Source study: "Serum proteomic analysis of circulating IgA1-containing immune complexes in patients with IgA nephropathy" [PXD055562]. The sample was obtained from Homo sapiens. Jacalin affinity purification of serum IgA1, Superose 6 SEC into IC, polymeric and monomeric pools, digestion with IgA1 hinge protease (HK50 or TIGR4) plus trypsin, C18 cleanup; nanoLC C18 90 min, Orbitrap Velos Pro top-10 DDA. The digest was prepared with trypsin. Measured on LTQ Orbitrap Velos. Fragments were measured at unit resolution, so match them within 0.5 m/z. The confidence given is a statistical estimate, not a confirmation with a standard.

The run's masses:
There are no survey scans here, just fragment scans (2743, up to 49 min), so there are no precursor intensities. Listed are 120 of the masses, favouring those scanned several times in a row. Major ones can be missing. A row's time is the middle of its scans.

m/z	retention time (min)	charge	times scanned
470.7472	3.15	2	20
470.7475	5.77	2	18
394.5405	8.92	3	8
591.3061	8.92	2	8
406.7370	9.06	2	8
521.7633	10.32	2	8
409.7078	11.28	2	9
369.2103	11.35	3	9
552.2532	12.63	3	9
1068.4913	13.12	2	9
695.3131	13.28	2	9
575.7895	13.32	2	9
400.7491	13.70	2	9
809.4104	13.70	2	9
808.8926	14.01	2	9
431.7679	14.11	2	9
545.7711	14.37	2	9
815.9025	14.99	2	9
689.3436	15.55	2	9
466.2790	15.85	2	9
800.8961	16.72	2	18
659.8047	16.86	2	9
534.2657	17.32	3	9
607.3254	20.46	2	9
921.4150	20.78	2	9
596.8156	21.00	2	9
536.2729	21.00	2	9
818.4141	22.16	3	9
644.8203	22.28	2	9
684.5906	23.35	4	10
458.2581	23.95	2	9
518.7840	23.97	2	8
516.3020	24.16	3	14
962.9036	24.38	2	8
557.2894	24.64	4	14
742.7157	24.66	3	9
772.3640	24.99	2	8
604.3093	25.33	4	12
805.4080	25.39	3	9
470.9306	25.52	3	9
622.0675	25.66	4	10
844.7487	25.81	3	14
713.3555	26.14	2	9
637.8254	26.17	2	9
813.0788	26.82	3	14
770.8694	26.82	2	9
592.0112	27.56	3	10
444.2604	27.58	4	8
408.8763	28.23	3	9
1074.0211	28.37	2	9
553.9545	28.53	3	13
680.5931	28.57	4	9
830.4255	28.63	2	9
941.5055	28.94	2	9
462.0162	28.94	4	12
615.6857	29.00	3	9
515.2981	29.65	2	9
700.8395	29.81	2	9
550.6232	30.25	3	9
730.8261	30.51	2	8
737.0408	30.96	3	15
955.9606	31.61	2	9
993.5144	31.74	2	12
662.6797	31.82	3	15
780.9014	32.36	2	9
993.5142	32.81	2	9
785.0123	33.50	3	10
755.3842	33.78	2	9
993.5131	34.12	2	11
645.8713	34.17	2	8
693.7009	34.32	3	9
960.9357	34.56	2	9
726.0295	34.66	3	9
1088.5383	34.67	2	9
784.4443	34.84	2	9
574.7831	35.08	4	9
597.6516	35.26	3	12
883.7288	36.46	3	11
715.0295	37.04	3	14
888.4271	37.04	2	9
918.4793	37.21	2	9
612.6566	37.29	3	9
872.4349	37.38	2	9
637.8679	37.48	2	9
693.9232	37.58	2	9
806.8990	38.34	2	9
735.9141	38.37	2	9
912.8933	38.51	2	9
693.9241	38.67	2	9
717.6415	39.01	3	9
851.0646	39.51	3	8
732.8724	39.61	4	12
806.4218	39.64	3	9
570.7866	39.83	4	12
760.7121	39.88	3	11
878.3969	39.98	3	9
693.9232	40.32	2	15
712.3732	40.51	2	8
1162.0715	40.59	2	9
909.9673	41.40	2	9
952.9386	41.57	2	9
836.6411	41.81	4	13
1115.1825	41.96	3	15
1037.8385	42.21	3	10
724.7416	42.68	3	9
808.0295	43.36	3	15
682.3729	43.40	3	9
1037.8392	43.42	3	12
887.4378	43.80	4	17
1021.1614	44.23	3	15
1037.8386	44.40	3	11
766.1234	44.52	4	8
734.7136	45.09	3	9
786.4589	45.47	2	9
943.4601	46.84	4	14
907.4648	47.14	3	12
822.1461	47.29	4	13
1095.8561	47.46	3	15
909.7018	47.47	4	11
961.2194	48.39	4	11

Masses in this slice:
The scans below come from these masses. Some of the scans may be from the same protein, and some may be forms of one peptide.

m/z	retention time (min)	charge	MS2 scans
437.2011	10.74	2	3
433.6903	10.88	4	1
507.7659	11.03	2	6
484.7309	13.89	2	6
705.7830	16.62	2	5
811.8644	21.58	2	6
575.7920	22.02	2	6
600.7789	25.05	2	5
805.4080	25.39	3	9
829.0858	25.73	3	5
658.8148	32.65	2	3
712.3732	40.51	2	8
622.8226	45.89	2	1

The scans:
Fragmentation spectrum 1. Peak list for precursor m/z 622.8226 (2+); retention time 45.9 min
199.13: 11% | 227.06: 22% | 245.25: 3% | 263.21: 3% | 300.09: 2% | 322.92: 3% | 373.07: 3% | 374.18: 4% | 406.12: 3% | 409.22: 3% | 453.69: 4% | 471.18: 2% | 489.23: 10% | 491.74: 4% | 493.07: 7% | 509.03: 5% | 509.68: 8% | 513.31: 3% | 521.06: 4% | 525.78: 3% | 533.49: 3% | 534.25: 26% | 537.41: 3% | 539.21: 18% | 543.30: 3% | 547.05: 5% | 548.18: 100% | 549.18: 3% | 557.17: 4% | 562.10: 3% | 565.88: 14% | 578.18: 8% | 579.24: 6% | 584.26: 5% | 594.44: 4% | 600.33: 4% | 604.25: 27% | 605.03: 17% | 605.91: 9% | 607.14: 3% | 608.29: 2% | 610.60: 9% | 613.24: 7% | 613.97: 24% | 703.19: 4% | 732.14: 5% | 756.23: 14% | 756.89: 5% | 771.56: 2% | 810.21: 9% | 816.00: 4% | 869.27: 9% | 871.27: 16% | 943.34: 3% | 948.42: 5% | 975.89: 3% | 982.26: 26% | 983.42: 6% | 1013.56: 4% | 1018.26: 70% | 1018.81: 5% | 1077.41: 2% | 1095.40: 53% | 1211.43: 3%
Top candidate: LLFDGDAHLLM
Conf.: 0.99
Fragment assignments:
- a2, 199.13
- b2, 227.06
- b3, 374.18
- b4-H2O, 471.18
- b4, 489.23
- y9++, 509.68
- y4, 513.31
- b10-H2O++, 539.21
- b10++, 548.18
- y5, 584.26
- prec-H2O++, 613.97
- b7, 732.14
- y7, 756.23
- b8, 869.27
- y8, 871.27
- b9, 982.26
- b9 iso1, 983.42
- y9, 1018.26
- b10-H2O, 1077.41
- b10, 1095.40

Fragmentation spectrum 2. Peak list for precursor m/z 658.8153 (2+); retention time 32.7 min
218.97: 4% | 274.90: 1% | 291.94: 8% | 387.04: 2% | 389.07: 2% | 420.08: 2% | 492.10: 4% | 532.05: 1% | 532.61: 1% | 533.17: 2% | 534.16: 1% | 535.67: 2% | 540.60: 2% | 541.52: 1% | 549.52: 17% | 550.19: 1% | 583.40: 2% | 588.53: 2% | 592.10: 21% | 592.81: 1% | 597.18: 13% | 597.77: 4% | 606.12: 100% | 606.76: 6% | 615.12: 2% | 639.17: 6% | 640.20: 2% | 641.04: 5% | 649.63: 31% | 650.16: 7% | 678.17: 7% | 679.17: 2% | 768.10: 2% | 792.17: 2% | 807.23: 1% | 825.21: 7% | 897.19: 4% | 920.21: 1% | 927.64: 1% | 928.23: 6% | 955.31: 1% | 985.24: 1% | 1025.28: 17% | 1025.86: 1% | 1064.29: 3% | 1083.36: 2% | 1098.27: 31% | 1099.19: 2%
Top candidate: YQKEEFCGLLS
Conf.: 0.99
Fragment assignments:
- y2, 218.97
- b2, 291.94
- y4, 389.07
- b3, 420.08
- y5, 492.10
- b9++, 549.52
- b10-H2O++, 597.18
- b10++, 606.12
- y6, 639.17
- y6 iso1, 640.20
- prec-H2O++, 649.63
- b5, 678.17
- b5 iso1, 679.17
- b6, 825.21
- y8, 897.19
- b7, 928.23
- b8, 985.24
- y9, 1025.28
- b9, 1098.27
- b9 iso1, 1099.19

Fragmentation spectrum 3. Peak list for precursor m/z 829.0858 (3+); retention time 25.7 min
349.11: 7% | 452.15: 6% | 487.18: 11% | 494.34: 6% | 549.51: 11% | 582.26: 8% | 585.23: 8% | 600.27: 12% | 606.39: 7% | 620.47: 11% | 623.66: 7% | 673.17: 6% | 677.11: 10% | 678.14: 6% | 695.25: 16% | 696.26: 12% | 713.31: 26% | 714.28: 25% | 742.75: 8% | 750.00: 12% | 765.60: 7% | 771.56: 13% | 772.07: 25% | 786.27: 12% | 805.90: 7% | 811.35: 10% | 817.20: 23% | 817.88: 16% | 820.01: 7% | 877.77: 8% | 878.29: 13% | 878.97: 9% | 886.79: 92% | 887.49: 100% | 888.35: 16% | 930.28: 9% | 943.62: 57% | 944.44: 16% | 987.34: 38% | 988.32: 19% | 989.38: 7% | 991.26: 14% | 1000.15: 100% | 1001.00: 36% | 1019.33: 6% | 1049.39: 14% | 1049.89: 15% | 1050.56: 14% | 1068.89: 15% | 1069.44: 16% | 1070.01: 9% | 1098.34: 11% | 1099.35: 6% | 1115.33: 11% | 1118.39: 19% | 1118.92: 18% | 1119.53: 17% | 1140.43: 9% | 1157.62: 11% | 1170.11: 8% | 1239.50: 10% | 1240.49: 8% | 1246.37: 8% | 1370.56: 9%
Top candidate: ATSQVLLPSKDVMQGTDEHVVCK
Conf.: 0.99
Fragment assignments:
- y3, 349.11
- b5, 487.18
- y9++, 494.34
- b6-H2O, 582.26
- y5, 585.23
- b6, 600.27
- b12++, 620.47
- y12++, 673.17
- b7-H2O, 695.25
- b7, 713.31
- y20+++, 742.75
- b14++, 750.00
- y7-H2O, 811.35
- b16-H2O++, 820.01
- y16++ or b17++, 886.79
- y8, 930.28
- y17++, 943.62
- y9, 987.34
- y9 iso1, 988.32
- y18++, 1000.15
- b19++, 1019.33
- y19++, 1049.89
- b20++, 1069.44
- y10-NH3, 1098.34
- y10-NH3 iso1, 1099.35
- y10, 1115.33
- b21++, 1118.39
- b11, 1140.43
- b22++, 1170.11
- b12, 1239.50
- b12 iso1, 1240.49
- y11, 1246.37
- b13, 1370.56

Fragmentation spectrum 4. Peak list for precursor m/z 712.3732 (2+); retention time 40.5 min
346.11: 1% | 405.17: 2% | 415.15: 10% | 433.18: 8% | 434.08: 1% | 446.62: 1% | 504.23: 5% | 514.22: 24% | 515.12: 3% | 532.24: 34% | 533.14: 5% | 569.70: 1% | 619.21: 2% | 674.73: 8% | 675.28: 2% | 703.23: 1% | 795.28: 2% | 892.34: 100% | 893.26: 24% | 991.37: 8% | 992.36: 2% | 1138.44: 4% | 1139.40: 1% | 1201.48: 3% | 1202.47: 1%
Top candidate: VSVFVPPRDGFFG
Conf.: 0.99
Fragment assignments:
- a4, 405.17
- b4-H2O, 415.15
- b4, 433.18
- b4 iso1, 434.08
- a5, 504.23
- b5-H2O, 514.22
- b5-H2O iso1, 515.12
- b5, 532.24
- b5 iso1, 533.14
- y11++, 619.21
- b12++, 674.73
- y8, 892.34
- y8 iso1, 893.26
- y9, 991.37
- y9 iso1, 992.36
- y10, 1138.44
- y10 iso1, 1139.40
- b11, 1201.48
- b11 iso1, 1202.47

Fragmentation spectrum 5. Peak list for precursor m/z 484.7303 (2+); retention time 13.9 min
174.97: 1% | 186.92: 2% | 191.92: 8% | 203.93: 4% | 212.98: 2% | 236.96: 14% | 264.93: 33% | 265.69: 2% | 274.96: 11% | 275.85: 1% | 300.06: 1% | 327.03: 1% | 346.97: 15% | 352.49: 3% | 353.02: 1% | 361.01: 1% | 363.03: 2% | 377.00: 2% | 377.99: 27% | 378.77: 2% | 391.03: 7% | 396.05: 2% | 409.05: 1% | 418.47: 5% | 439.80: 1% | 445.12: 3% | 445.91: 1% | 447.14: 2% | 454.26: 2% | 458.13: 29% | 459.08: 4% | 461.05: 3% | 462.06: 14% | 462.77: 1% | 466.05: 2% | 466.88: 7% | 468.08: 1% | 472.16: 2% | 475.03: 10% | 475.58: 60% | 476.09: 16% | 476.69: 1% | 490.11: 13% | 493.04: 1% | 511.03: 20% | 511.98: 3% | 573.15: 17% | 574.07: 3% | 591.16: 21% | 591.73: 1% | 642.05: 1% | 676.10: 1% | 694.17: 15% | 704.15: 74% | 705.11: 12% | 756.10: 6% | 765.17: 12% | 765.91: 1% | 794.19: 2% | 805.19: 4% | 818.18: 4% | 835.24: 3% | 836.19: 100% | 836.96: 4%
Top candidate: YTMDPSVR
Conf.: 0.99
Fragment assignments:
- a2, 236.96
- b2, 264.93
- y6++, 352.49
- b3-H2O, 377.99
- b3, 396.05
- y4, 458.13
- y4 iso1, 459.08
- prec-H2O++, 475.58
- b4, 511.03
- b4 iso1, 511.98
- y5, 573.15
- y5 iso1, 574.07
- y6, 704.15
- y6 iso1, 705.11
- y7, 805.19

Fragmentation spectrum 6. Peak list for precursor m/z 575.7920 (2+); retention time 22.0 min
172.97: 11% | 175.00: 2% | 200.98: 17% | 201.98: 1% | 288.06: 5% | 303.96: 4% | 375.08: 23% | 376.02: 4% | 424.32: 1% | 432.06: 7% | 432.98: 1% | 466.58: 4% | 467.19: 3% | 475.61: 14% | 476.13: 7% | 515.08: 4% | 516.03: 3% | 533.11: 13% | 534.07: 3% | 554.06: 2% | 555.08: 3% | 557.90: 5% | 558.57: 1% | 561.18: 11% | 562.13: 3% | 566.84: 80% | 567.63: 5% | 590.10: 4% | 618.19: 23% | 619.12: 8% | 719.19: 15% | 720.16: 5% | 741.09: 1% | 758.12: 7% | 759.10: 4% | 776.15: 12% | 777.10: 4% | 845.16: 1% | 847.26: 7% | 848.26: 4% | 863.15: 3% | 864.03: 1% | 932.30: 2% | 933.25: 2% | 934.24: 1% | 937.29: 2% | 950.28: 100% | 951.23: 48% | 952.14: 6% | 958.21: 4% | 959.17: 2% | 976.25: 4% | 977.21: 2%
Top candidate: TVCQTGWSLR
Conf.: 0.90
Fragment assignments:
- a2, 172.97
- y1, 175.00
- b2, 200.98
- y2, 288.06
- b3, 303.96
- y3, 375.08
- y3 iso1, 376.02
- b4, 432.06
- b4 iso1, 432.98
- y8++, 475.61
- b5-H2O, 515.08
- b5, 533.11
- b5 iso1, 534.07
- y4, 561.18
- prec-H2O++, 566.84
- b6, 590.10
- y5, 618.19
- y5 iso1, 619.12
- y6, 719.19
- y6 iso1, 720.16
- b7-H2O, 758.12
- b7, 776.15
- b7 iso1, 777.10
- y7, 847.26
- y7 iso1, 848.26
- b8, 863.15
- b8 iso1, 864.03
- y8-H2O, 932.30
- y8-NH3, 933.25
- y8-NH3 iso1, 934.24
- y8, 950.28
- y8 iso1, 951.23
- b9-H2O, 958.21
- b9-H2O iso1, 959.17
- b9, 976.25
- b9 iso1, 977.21

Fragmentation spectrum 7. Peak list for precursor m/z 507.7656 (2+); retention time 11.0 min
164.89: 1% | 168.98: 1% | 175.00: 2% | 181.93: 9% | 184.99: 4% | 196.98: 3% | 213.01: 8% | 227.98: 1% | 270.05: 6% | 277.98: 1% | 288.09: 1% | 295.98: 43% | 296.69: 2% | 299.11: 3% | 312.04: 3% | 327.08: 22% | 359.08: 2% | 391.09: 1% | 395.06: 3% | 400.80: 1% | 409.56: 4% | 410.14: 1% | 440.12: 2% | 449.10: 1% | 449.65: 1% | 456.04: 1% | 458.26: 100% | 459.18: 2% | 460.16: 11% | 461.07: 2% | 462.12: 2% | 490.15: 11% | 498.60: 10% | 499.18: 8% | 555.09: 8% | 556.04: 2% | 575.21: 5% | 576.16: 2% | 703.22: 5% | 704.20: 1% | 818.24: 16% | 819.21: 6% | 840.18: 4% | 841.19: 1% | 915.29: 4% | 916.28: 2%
Top candidate: VPDQDTAIR
Conf.: 0.99
Fragment assignments:
- y1, 175.00
- b2, 196.98
- y2-H2O, 270.05
- y2, 288.09
- b3, 312.04
- y3, 359.08
- y7++, 409.56
- b4, 440.12
- y8++, 458.26
- y4, 460.16
- y4 iso1, 461.07
- prec-H2O++, 498.60
- b5, 555.09
- b5 iso1, 556.04
- y5, 575.21
- y5 iso1, 576.16
- y6, 703.22
- y6 iso1, 704.20
- y7, 818.24
- y7 iso1, 819.21
- b8, 840.18
- b8 iso1, 841.19
- y8, 915.29
- y8 iso1, 916.28

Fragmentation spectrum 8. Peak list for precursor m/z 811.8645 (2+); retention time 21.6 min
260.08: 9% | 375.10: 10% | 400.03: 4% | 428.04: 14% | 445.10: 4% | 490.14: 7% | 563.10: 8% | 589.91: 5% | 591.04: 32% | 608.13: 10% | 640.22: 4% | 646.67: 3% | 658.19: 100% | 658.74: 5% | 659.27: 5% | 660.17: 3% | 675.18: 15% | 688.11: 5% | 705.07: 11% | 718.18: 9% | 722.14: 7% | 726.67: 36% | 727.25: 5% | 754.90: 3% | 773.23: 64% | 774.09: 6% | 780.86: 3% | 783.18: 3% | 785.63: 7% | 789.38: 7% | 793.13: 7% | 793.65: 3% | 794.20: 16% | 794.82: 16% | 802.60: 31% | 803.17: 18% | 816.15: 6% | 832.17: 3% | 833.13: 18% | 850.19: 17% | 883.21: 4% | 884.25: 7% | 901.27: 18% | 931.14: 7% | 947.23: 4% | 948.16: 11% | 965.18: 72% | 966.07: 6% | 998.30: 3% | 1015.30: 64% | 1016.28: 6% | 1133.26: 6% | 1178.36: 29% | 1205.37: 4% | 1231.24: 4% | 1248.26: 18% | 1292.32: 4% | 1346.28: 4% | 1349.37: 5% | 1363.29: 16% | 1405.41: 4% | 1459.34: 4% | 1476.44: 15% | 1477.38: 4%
Top candidate: GLCGNYNQDPADDLK
Conf.: 0.99
Fragment assignments:
- y2, 260.08
- y3, 375.10
- b5-NH3, 428.04
- b5, 445.10
- y4, 490.14
- b6-NH3, 591.04
- b6, 608.13
- y6-H2O, 640.22
- y11++, 646.67
- y6, 658.19
- y12++, 675.18
- b7-NH3, 705.07
- y13-H2O++ or y13-NH3++, 718.18
- b7, 722.14
- y13++, 726.67
- y7, 773.23
- y7 iso1, 774.09
- y14++, 783.18
- prec-H2O++, 802.60
- b8-H2O, 832.17
- b8-NH3, 833.13
- b8, 850.19
- y8-H2O, 883.21
- y8-NH3, 884.25
- y8, 901.27
- b9-H2O, 947.23
- b9-NH3, 948.16
- b9, 965.18
- b9 iso1, 966.07
- y9-NH3, 998.30
- y9, 1015.30
- y9 iso1, 1016.28
- b11, 1133.26
- y10, 1178.36
- b12-NH3, 1231.24
- b12, 1248.26
- y11, 1292.32
- b13-NH3, 1346.28
- y12, 1349.37
- b13, 1363.29
- b14-NH3, 1459.34
- b14, 1476.44
- b14 iso1, 1477.38

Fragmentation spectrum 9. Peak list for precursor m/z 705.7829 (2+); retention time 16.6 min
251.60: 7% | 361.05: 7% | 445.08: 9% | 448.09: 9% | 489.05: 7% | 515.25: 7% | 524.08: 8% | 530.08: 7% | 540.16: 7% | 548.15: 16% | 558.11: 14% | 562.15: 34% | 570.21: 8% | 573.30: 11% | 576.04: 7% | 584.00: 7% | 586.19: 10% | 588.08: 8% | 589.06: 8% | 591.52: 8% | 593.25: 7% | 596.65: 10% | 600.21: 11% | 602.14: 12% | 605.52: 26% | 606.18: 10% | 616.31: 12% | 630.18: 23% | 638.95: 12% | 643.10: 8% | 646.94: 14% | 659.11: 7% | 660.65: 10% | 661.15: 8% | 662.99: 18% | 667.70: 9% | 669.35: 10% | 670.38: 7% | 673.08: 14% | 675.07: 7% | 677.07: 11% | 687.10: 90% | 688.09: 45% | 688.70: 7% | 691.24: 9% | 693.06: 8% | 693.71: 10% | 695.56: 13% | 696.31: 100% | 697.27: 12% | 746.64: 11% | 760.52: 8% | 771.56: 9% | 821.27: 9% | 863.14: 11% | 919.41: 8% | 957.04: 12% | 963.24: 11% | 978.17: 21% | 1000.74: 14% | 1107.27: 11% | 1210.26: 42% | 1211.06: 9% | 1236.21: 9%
Top candidate: SICEDDWNSGER
Conf.: 0.99
Fragment assignments:
- y3, 361.05
- y4, 448.09
- b5-H2O, 530.08
- b5, 548.15
- y5, 562.15
- y10++, 605.52
- b6, 662.99
- prec-H2O++, 696.31
- y7, 863.14
- b8, 963.24
- y8, 978.17
- y9 or b10, 1107.27
- y10, 1210.26
- b11, 1236.21

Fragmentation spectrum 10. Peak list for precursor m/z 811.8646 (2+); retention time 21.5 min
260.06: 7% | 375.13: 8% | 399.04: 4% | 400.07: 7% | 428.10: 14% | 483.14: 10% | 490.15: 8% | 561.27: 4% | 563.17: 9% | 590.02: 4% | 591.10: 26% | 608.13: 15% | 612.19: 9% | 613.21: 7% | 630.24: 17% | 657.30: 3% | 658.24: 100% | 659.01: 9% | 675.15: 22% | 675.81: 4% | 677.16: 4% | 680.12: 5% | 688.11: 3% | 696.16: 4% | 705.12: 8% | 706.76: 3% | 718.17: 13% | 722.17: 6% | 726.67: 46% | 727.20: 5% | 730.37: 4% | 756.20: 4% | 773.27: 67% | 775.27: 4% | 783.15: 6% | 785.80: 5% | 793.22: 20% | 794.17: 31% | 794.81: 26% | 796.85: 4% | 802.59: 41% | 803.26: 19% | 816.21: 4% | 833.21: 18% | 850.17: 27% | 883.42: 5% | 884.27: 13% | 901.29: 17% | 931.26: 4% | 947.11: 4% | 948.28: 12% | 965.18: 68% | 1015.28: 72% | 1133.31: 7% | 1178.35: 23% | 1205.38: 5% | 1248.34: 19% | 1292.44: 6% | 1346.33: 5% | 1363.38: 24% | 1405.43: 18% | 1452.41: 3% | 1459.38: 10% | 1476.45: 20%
The same precursor as scan 8 and at about the same time. The peaks in common include scan 8's y7, y8, y9, y10, y11, y12++, y13++ and y14++.
Top candidate: GLCGNYNQDPADDLK
Conf.: 0.99
Fragment assignments:
- y2, 260.06
- y3, 375.13
- b5-NH3, 428.10
- y4, 490.15
- y5, 561.27
- b6-H2O, 590.02
- b6-NH3, 591.10
- b6, 608.13
- y6, 658.24
- y12++, 675.15
- b7-NH3, 705.12
- b7, 722.17
- y13++, 726.67
- y7-NH3, 756.20
- y7, 773.27
- y14++, 783.15
- prec-H2O++, 802.59
- b8-NH3, 833.21
- b8, 850.17
- y8-H2O, 883.42
- y8-NH3, 884.27
- y8, 901.29
- b9-H2O, 947.11
- b9-NH3, 948.28
- b9, 965.18
- y9, 1015.28
- b11, 1133.31
- y10, 1178.35
- b12, 1248.34
- y11, 1292.44
- b13-NH3, 1346.33
- b13, 1363.38
- y13, 1452.41
- b14-NH3, 1459.38
- b14, 1476.45

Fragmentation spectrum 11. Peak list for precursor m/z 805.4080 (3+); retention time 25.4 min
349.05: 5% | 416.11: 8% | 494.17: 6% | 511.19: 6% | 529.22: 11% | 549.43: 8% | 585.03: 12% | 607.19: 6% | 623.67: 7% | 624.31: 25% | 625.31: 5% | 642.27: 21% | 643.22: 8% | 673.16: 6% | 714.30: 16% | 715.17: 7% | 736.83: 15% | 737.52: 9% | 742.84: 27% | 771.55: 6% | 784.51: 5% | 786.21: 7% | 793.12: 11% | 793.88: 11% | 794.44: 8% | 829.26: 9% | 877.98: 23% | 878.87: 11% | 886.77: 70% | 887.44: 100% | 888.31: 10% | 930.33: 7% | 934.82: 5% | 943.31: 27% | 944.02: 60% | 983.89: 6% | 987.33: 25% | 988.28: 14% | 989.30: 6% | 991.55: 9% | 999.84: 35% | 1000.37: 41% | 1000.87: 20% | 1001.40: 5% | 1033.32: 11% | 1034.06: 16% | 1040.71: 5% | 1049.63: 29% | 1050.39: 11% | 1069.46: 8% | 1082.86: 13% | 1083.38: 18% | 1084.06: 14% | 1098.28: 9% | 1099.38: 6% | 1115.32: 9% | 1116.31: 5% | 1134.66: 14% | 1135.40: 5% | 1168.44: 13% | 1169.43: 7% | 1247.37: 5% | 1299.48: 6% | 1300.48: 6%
Against scan 3, this peptide measures about 71.03 Da lighter. The peaks in common include that scan's y8, y9, y9++, y10, y12++, y17++, y18++ and y19++. Moved by the same mass: scan 3's b5 to 416.11 (b4 here), b6 to 529.22 (b5 here), b7 to 642.27 (b6 here), b11 to 1069.46 (b10 here), b12 to 1168.44 (b11 here).
Top candidate: TSQVLLPSKDVMQGTDEHVVCK
Conf.: 0.99
Fragment assignments:
- y3, 349.05
- b4, 416.11
- y9++, 494.17
- b5-H2O, 511.19
- b5, 529.22
- b11++, 585.03
- y11++, 623.67
- b6-H2O, 624.31
- b6, 642.27
- b6 iso1, 643.22
- y12++, 673.16
- y6, 714.30
- y6 iso1, 715.17
- b14++ or y20+++, 742.84
- b15++, 793.88
- y7, 829.26
- y16-H2O++, 877.98
- y16++, 886.77
- y8, 930.33
- y17++, 943.31
- b18++, 983.89
- y9, 987.33
- y9 iso1, 988.28
- y18++, 1000.37
- b19++, 1033.32
- y19++, 1049.63
- b10, 1069.46
- b20++, 1083.38
- y10, 1115.32
- y10 iso1, 1116.31
- b21++, 1134.66
- b11, 1168.44
- b11 iso1, 1169.43
- b12, 1299.48
- b12 iso1, 1300.48

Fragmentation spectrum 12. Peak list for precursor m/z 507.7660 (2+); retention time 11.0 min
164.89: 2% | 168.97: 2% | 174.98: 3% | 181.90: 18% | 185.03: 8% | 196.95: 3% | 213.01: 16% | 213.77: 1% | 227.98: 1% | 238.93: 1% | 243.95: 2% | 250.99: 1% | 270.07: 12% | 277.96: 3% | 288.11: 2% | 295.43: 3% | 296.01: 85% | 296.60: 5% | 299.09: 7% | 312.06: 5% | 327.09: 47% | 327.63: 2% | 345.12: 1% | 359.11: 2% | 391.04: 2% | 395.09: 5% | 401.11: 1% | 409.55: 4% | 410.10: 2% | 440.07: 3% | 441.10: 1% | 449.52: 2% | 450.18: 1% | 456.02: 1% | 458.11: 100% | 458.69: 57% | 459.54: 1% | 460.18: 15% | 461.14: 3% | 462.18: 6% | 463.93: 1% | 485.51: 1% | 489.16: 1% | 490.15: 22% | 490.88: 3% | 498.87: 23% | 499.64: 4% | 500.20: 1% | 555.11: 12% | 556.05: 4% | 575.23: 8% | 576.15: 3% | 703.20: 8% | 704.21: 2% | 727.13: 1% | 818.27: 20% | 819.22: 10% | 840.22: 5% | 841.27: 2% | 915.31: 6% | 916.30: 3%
The same precursor as scan 7 and at about the same time. Shared peaks include scan 7's y3, y4, y5, y6, y7, y7++, y8 and y8++.
Top candidate: VPDQDTAIR
Conf.: 0.99
Fragment assignments:
- y1, 174.98
- b2, 196.95
- y2-H2O, 270.07
- y2, 288.11
- b3, 312.06
- y3, 359.11
- y7++, 409.55
- b4, 440.07
- b4 iso1, 441.10
- y8++, 458.11
- y4, 460.18
- y4 iso1, 461.14
- prec-H2O++, 498.87
- b5, 555.11
- b5 iso1, 556.05
- y5, 575.23
- y5 iso1, 576.15
- y6, 703.20
- y6 iso1, 704.21
- y7, 818.27
- y7 iso1, 819.22
- b8, 840.22
- b8 iso1, 841.27
- y8, 915.31
- y8 iso1, 916.30

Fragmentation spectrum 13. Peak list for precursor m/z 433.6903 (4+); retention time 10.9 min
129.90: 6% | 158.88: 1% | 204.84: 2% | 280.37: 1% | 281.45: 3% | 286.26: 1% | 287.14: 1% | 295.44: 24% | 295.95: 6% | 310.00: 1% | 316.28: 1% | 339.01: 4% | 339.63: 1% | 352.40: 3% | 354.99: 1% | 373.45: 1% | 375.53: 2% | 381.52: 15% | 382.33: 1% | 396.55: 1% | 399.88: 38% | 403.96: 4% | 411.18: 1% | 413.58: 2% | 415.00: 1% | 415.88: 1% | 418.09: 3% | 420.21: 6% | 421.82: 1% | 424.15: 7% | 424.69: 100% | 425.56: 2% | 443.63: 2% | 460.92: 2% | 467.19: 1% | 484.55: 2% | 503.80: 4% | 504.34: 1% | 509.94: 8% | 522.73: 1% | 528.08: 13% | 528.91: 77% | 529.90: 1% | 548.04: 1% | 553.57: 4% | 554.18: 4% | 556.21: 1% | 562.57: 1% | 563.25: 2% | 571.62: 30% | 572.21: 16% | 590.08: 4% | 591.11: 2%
Top candidate: TCQAWSSM[+15.9949]TPHSHSR
Conf.: 0.98
Fragment assignments:
- y10+++, 381.52
- y9++, 528.08
- y10++, 571.62
- b5, 590.08
- b5 iso1, 591.11

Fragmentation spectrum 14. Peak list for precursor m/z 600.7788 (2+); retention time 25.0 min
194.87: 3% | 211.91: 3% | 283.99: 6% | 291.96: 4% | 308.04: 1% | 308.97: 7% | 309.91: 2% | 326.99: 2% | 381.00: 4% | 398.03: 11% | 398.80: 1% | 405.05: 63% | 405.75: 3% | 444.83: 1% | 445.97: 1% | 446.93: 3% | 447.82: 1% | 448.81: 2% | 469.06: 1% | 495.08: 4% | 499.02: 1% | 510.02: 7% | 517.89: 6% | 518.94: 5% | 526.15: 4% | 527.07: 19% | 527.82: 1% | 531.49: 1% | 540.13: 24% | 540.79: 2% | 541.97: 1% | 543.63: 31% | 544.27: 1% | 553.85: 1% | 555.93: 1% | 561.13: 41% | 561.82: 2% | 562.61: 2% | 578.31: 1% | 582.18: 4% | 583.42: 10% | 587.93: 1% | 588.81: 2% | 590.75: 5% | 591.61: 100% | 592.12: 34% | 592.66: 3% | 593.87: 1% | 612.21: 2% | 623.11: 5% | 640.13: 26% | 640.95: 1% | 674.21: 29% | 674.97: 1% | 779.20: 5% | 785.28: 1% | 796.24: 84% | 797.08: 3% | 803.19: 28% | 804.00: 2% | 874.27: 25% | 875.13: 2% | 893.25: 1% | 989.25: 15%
Top candidate: NPDAEIRPWC
Conf.: 0.99
Fragment assignments:
- b2-NH3, 194.87
- b2, 211.91
- b3-H2O, 308.97
- b4-NH3, 381.00
- b4, 398.03
- y3, 405.05
- y8++, 495.08
- b5-NH3, 510.02
- b5, 527.07
- b9++, 540.13
- y9++, 543.63
- y4, 561.13
- prec-H2O++, 591.61
- a6, 612.21
- b6-NH3, 623.11
- b6, 640.13
- b6 iso1, 640.95
- y5, 674.21
- b7-NH3, 779.20
- b7, 796.24
- b7 iso1, 797.08
- y6, 803.19
- y6 iso1, 804.00
- y7, 874.27
- y7 iso1, 875.13
- y8, 989.25

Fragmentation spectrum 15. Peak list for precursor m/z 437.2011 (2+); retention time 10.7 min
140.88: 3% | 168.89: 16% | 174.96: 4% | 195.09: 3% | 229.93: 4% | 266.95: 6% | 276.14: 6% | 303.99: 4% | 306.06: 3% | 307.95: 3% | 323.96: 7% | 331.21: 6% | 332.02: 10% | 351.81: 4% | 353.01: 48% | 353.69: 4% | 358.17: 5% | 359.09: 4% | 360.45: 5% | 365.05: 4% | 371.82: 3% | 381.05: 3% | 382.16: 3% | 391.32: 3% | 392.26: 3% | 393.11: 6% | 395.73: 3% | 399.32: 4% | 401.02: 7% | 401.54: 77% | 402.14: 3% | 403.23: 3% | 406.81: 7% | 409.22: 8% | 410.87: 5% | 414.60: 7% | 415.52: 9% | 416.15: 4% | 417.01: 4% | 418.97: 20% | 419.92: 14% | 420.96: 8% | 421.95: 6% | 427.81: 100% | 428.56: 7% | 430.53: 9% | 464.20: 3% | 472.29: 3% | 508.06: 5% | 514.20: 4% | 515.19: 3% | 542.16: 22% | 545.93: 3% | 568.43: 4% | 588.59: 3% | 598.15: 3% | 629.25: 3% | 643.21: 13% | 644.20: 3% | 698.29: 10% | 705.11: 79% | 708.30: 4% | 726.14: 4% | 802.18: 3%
Top candidate: APYCYTR
Conf.: 0.95
Fragment assignments:
- b2, 168.89
- y1, 174.96
- y2, 276.14
- a3, 303.99
- b3, 332.02
- y5++, 353.01
- y6++, 401.54
- prec-H2O++, 427.81
- y4, 542.16
- b5, 598.15
- y5, 705.11
- y6, 802.18

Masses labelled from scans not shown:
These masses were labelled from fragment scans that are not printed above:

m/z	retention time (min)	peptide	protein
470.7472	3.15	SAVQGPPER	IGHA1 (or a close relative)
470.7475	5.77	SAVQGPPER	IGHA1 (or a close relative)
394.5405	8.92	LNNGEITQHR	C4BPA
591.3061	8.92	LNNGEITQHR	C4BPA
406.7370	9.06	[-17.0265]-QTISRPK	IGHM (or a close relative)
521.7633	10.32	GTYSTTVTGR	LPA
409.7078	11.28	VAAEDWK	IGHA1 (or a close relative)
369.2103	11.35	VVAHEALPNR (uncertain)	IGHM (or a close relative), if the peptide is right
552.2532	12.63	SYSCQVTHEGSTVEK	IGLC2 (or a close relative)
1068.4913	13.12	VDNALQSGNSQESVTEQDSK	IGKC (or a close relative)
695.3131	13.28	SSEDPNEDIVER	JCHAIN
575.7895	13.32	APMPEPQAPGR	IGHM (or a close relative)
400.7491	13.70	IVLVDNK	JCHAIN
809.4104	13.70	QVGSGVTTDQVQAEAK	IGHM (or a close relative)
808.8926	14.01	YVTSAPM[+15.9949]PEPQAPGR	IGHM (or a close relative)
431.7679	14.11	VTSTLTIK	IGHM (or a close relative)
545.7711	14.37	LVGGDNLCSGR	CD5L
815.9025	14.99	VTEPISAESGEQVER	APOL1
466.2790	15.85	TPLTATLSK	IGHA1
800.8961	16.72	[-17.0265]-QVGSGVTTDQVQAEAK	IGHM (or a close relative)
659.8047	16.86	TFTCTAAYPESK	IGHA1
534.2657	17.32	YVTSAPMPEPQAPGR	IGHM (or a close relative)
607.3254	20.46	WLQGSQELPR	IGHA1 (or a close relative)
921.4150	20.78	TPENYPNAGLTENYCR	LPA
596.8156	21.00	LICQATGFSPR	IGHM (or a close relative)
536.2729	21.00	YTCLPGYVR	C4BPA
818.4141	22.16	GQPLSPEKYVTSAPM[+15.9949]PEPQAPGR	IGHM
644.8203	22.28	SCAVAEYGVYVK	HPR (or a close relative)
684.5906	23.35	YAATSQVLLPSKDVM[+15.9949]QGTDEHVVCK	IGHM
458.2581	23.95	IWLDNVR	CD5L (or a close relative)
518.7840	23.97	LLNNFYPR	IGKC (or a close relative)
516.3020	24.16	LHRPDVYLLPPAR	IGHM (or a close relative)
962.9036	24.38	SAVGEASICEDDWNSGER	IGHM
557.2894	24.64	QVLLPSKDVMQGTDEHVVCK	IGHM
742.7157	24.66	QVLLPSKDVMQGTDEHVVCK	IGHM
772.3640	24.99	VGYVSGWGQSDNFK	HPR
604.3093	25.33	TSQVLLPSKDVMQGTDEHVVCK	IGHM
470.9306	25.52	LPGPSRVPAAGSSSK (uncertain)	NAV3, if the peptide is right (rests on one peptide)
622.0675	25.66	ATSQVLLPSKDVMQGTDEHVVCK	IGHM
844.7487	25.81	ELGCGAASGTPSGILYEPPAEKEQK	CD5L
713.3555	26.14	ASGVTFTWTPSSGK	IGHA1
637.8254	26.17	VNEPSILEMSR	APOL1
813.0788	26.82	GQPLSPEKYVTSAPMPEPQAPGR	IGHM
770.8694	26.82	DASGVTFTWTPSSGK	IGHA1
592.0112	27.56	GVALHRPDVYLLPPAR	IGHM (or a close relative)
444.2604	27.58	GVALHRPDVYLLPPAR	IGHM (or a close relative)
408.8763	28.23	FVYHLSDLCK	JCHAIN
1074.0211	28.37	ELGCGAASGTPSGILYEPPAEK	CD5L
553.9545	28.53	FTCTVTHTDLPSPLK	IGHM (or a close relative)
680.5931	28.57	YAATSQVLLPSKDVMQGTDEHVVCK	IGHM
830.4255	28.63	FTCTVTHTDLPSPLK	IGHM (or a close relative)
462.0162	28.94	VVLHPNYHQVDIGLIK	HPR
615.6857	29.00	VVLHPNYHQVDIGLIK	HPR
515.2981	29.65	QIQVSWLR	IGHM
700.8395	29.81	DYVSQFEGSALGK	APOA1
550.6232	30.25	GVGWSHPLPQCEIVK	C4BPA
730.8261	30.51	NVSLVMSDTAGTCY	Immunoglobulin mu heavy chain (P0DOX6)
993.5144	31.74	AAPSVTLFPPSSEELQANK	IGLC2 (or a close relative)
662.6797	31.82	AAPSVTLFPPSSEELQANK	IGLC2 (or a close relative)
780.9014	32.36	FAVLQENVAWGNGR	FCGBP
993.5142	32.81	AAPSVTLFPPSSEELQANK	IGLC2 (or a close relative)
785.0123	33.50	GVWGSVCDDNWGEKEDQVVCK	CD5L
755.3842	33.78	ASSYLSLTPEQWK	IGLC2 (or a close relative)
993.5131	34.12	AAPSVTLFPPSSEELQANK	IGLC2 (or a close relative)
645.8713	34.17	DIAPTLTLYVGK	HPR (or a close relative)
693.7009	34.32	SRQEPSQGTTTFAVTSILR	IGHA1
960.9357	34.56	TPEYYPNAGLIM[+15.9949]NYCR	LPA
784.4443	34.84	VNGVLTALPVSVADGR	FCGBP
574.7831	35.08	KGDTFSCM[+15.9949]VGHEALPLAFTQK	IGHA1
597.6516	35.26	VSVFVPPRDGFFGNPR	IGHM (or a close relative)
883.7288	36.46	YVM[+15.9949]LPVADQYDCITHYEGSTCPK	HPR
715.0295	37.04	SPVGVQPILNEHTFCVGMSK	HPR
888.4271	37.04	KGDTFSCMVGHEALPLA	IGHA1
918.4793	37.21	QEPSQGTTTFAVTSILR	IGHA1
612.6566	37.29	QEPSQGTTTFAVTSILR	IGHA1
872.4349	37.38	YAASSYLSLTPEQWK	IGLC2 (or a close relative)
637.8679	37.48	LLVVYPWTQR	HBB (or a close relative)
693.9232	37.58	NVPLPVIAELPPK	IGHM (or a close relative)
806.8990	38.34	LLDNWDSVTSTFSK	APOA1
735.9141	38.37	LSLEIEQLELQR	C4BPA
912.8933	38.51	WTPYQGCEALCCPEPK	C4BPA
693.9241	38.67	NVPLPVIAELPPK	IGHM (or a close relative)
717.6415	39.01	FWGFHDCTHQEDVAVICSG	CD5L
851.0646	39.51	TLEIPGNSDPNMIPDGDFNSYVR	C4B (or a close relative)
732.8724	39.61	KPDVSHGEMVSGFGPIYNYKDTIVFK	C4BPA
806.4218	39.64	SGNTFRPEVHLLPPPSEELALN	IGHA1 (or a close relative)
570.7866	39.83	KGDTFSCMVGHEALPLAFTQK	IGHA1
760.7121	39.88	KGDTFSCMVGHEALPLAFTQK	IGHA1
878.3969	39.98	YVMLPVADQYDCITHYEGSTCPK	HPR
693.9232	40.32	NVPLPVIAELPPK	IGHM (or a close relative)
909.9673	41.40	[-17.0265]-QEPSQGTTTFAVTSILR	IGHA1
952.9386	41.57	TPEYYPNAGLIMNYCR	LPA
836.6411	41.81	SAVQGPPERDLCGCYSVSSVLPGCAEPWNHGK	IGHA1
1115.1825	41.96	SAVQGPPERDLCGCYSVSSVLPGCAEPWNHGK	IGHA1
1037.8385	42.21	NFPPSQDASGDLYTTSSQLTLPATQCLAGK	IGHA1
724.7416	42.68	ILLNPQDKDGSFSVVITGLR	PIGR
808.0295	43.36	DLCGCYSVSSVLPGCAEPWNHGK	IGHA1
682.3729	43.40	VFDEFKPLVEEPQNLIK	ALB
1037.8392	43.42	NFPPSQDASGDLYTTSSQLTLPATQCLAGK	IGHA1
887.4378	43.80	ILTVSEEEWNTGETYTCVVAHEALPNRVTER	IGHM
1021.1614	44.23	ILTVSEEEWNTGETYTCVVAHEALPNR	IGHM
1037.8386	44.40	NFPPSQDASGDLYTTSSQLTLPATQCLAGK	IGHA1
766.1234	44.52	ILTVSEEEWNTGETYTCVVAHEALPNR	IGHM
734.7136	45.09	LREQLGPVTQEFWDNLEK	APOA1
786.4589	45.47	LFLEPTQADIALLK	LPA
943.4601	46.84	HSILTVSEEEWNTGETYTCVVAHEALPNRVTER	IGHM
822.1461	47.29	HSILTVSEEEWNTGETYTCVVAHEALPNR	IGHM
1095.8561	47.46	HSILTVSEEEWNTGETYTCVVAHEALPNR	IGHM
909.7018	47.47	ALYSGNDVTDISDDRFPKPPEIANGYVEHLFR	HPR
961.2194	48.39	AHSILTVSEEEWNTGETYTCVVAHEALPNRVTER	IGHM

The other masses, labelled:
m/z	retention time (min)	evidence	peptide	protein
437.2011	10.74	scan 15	APYCYTR	LPA
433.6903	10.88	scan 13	TCQAWSSM[+15.9949]TPHSHSR	LPA
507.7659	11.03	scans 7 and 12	VPDQDTAIR	IGHM (or a close relative)
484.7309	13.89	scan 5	YTMDPSVR	LPA
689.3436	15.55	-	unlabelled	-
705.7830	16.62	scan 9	SICEDDWNSGER	IGHM
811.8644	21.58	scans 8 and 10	GLCGNYNQDPADDLK	FCGBP
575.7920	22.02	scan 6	TVCQTGWSLR	CD5L
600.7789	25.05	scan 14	NPDAEIRPWC	LPA
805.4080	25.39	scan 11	TSQVLLPSKDVMQGTDEHVVCK	IGHM
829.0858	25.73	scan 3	ATSQVLLPSKDVMQGTDEHVVCK	IGHM
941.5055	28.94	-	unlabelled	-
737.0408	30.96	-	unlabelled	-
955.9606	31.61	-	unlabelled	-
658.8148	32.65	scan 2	YQKEEFCGLLS	FCGBP
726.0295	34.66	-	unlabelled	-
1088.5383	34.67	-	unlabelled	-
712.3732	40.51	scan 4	VSVFVPPRDGFFG	IGHM (or a close relative)
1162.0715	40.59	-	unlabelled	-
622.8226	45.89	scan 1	LLFDGDAHLLM	FCGBP
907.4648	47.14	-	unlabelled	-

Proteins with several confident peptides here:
- Scans 1, 2, 8 and 10: 3 peptides of IgGFc-binding protein (FCGBP, Q9Y6R7). These scans cover residues 1455-1465, 2209-2223 and 4962-4972 of its 5405 residues.
- Scans 3, 4, 7, 9, 11 and 12: 5 peptides of Immunoglobulin heavy constant mu (IGHM, P01871). These scans cover residues 67-89, 113-125, 215-223 and 289-300 of its 474 residues. 2 of the peptides could also come from a close relative.
- Scans 5, 13, 14 and 15: 4 peptides of Apolipoprotein(a) (LPA, P08519). These scans cover residues 85-91, 162-176 and 1105-1122 of its 2040 residues.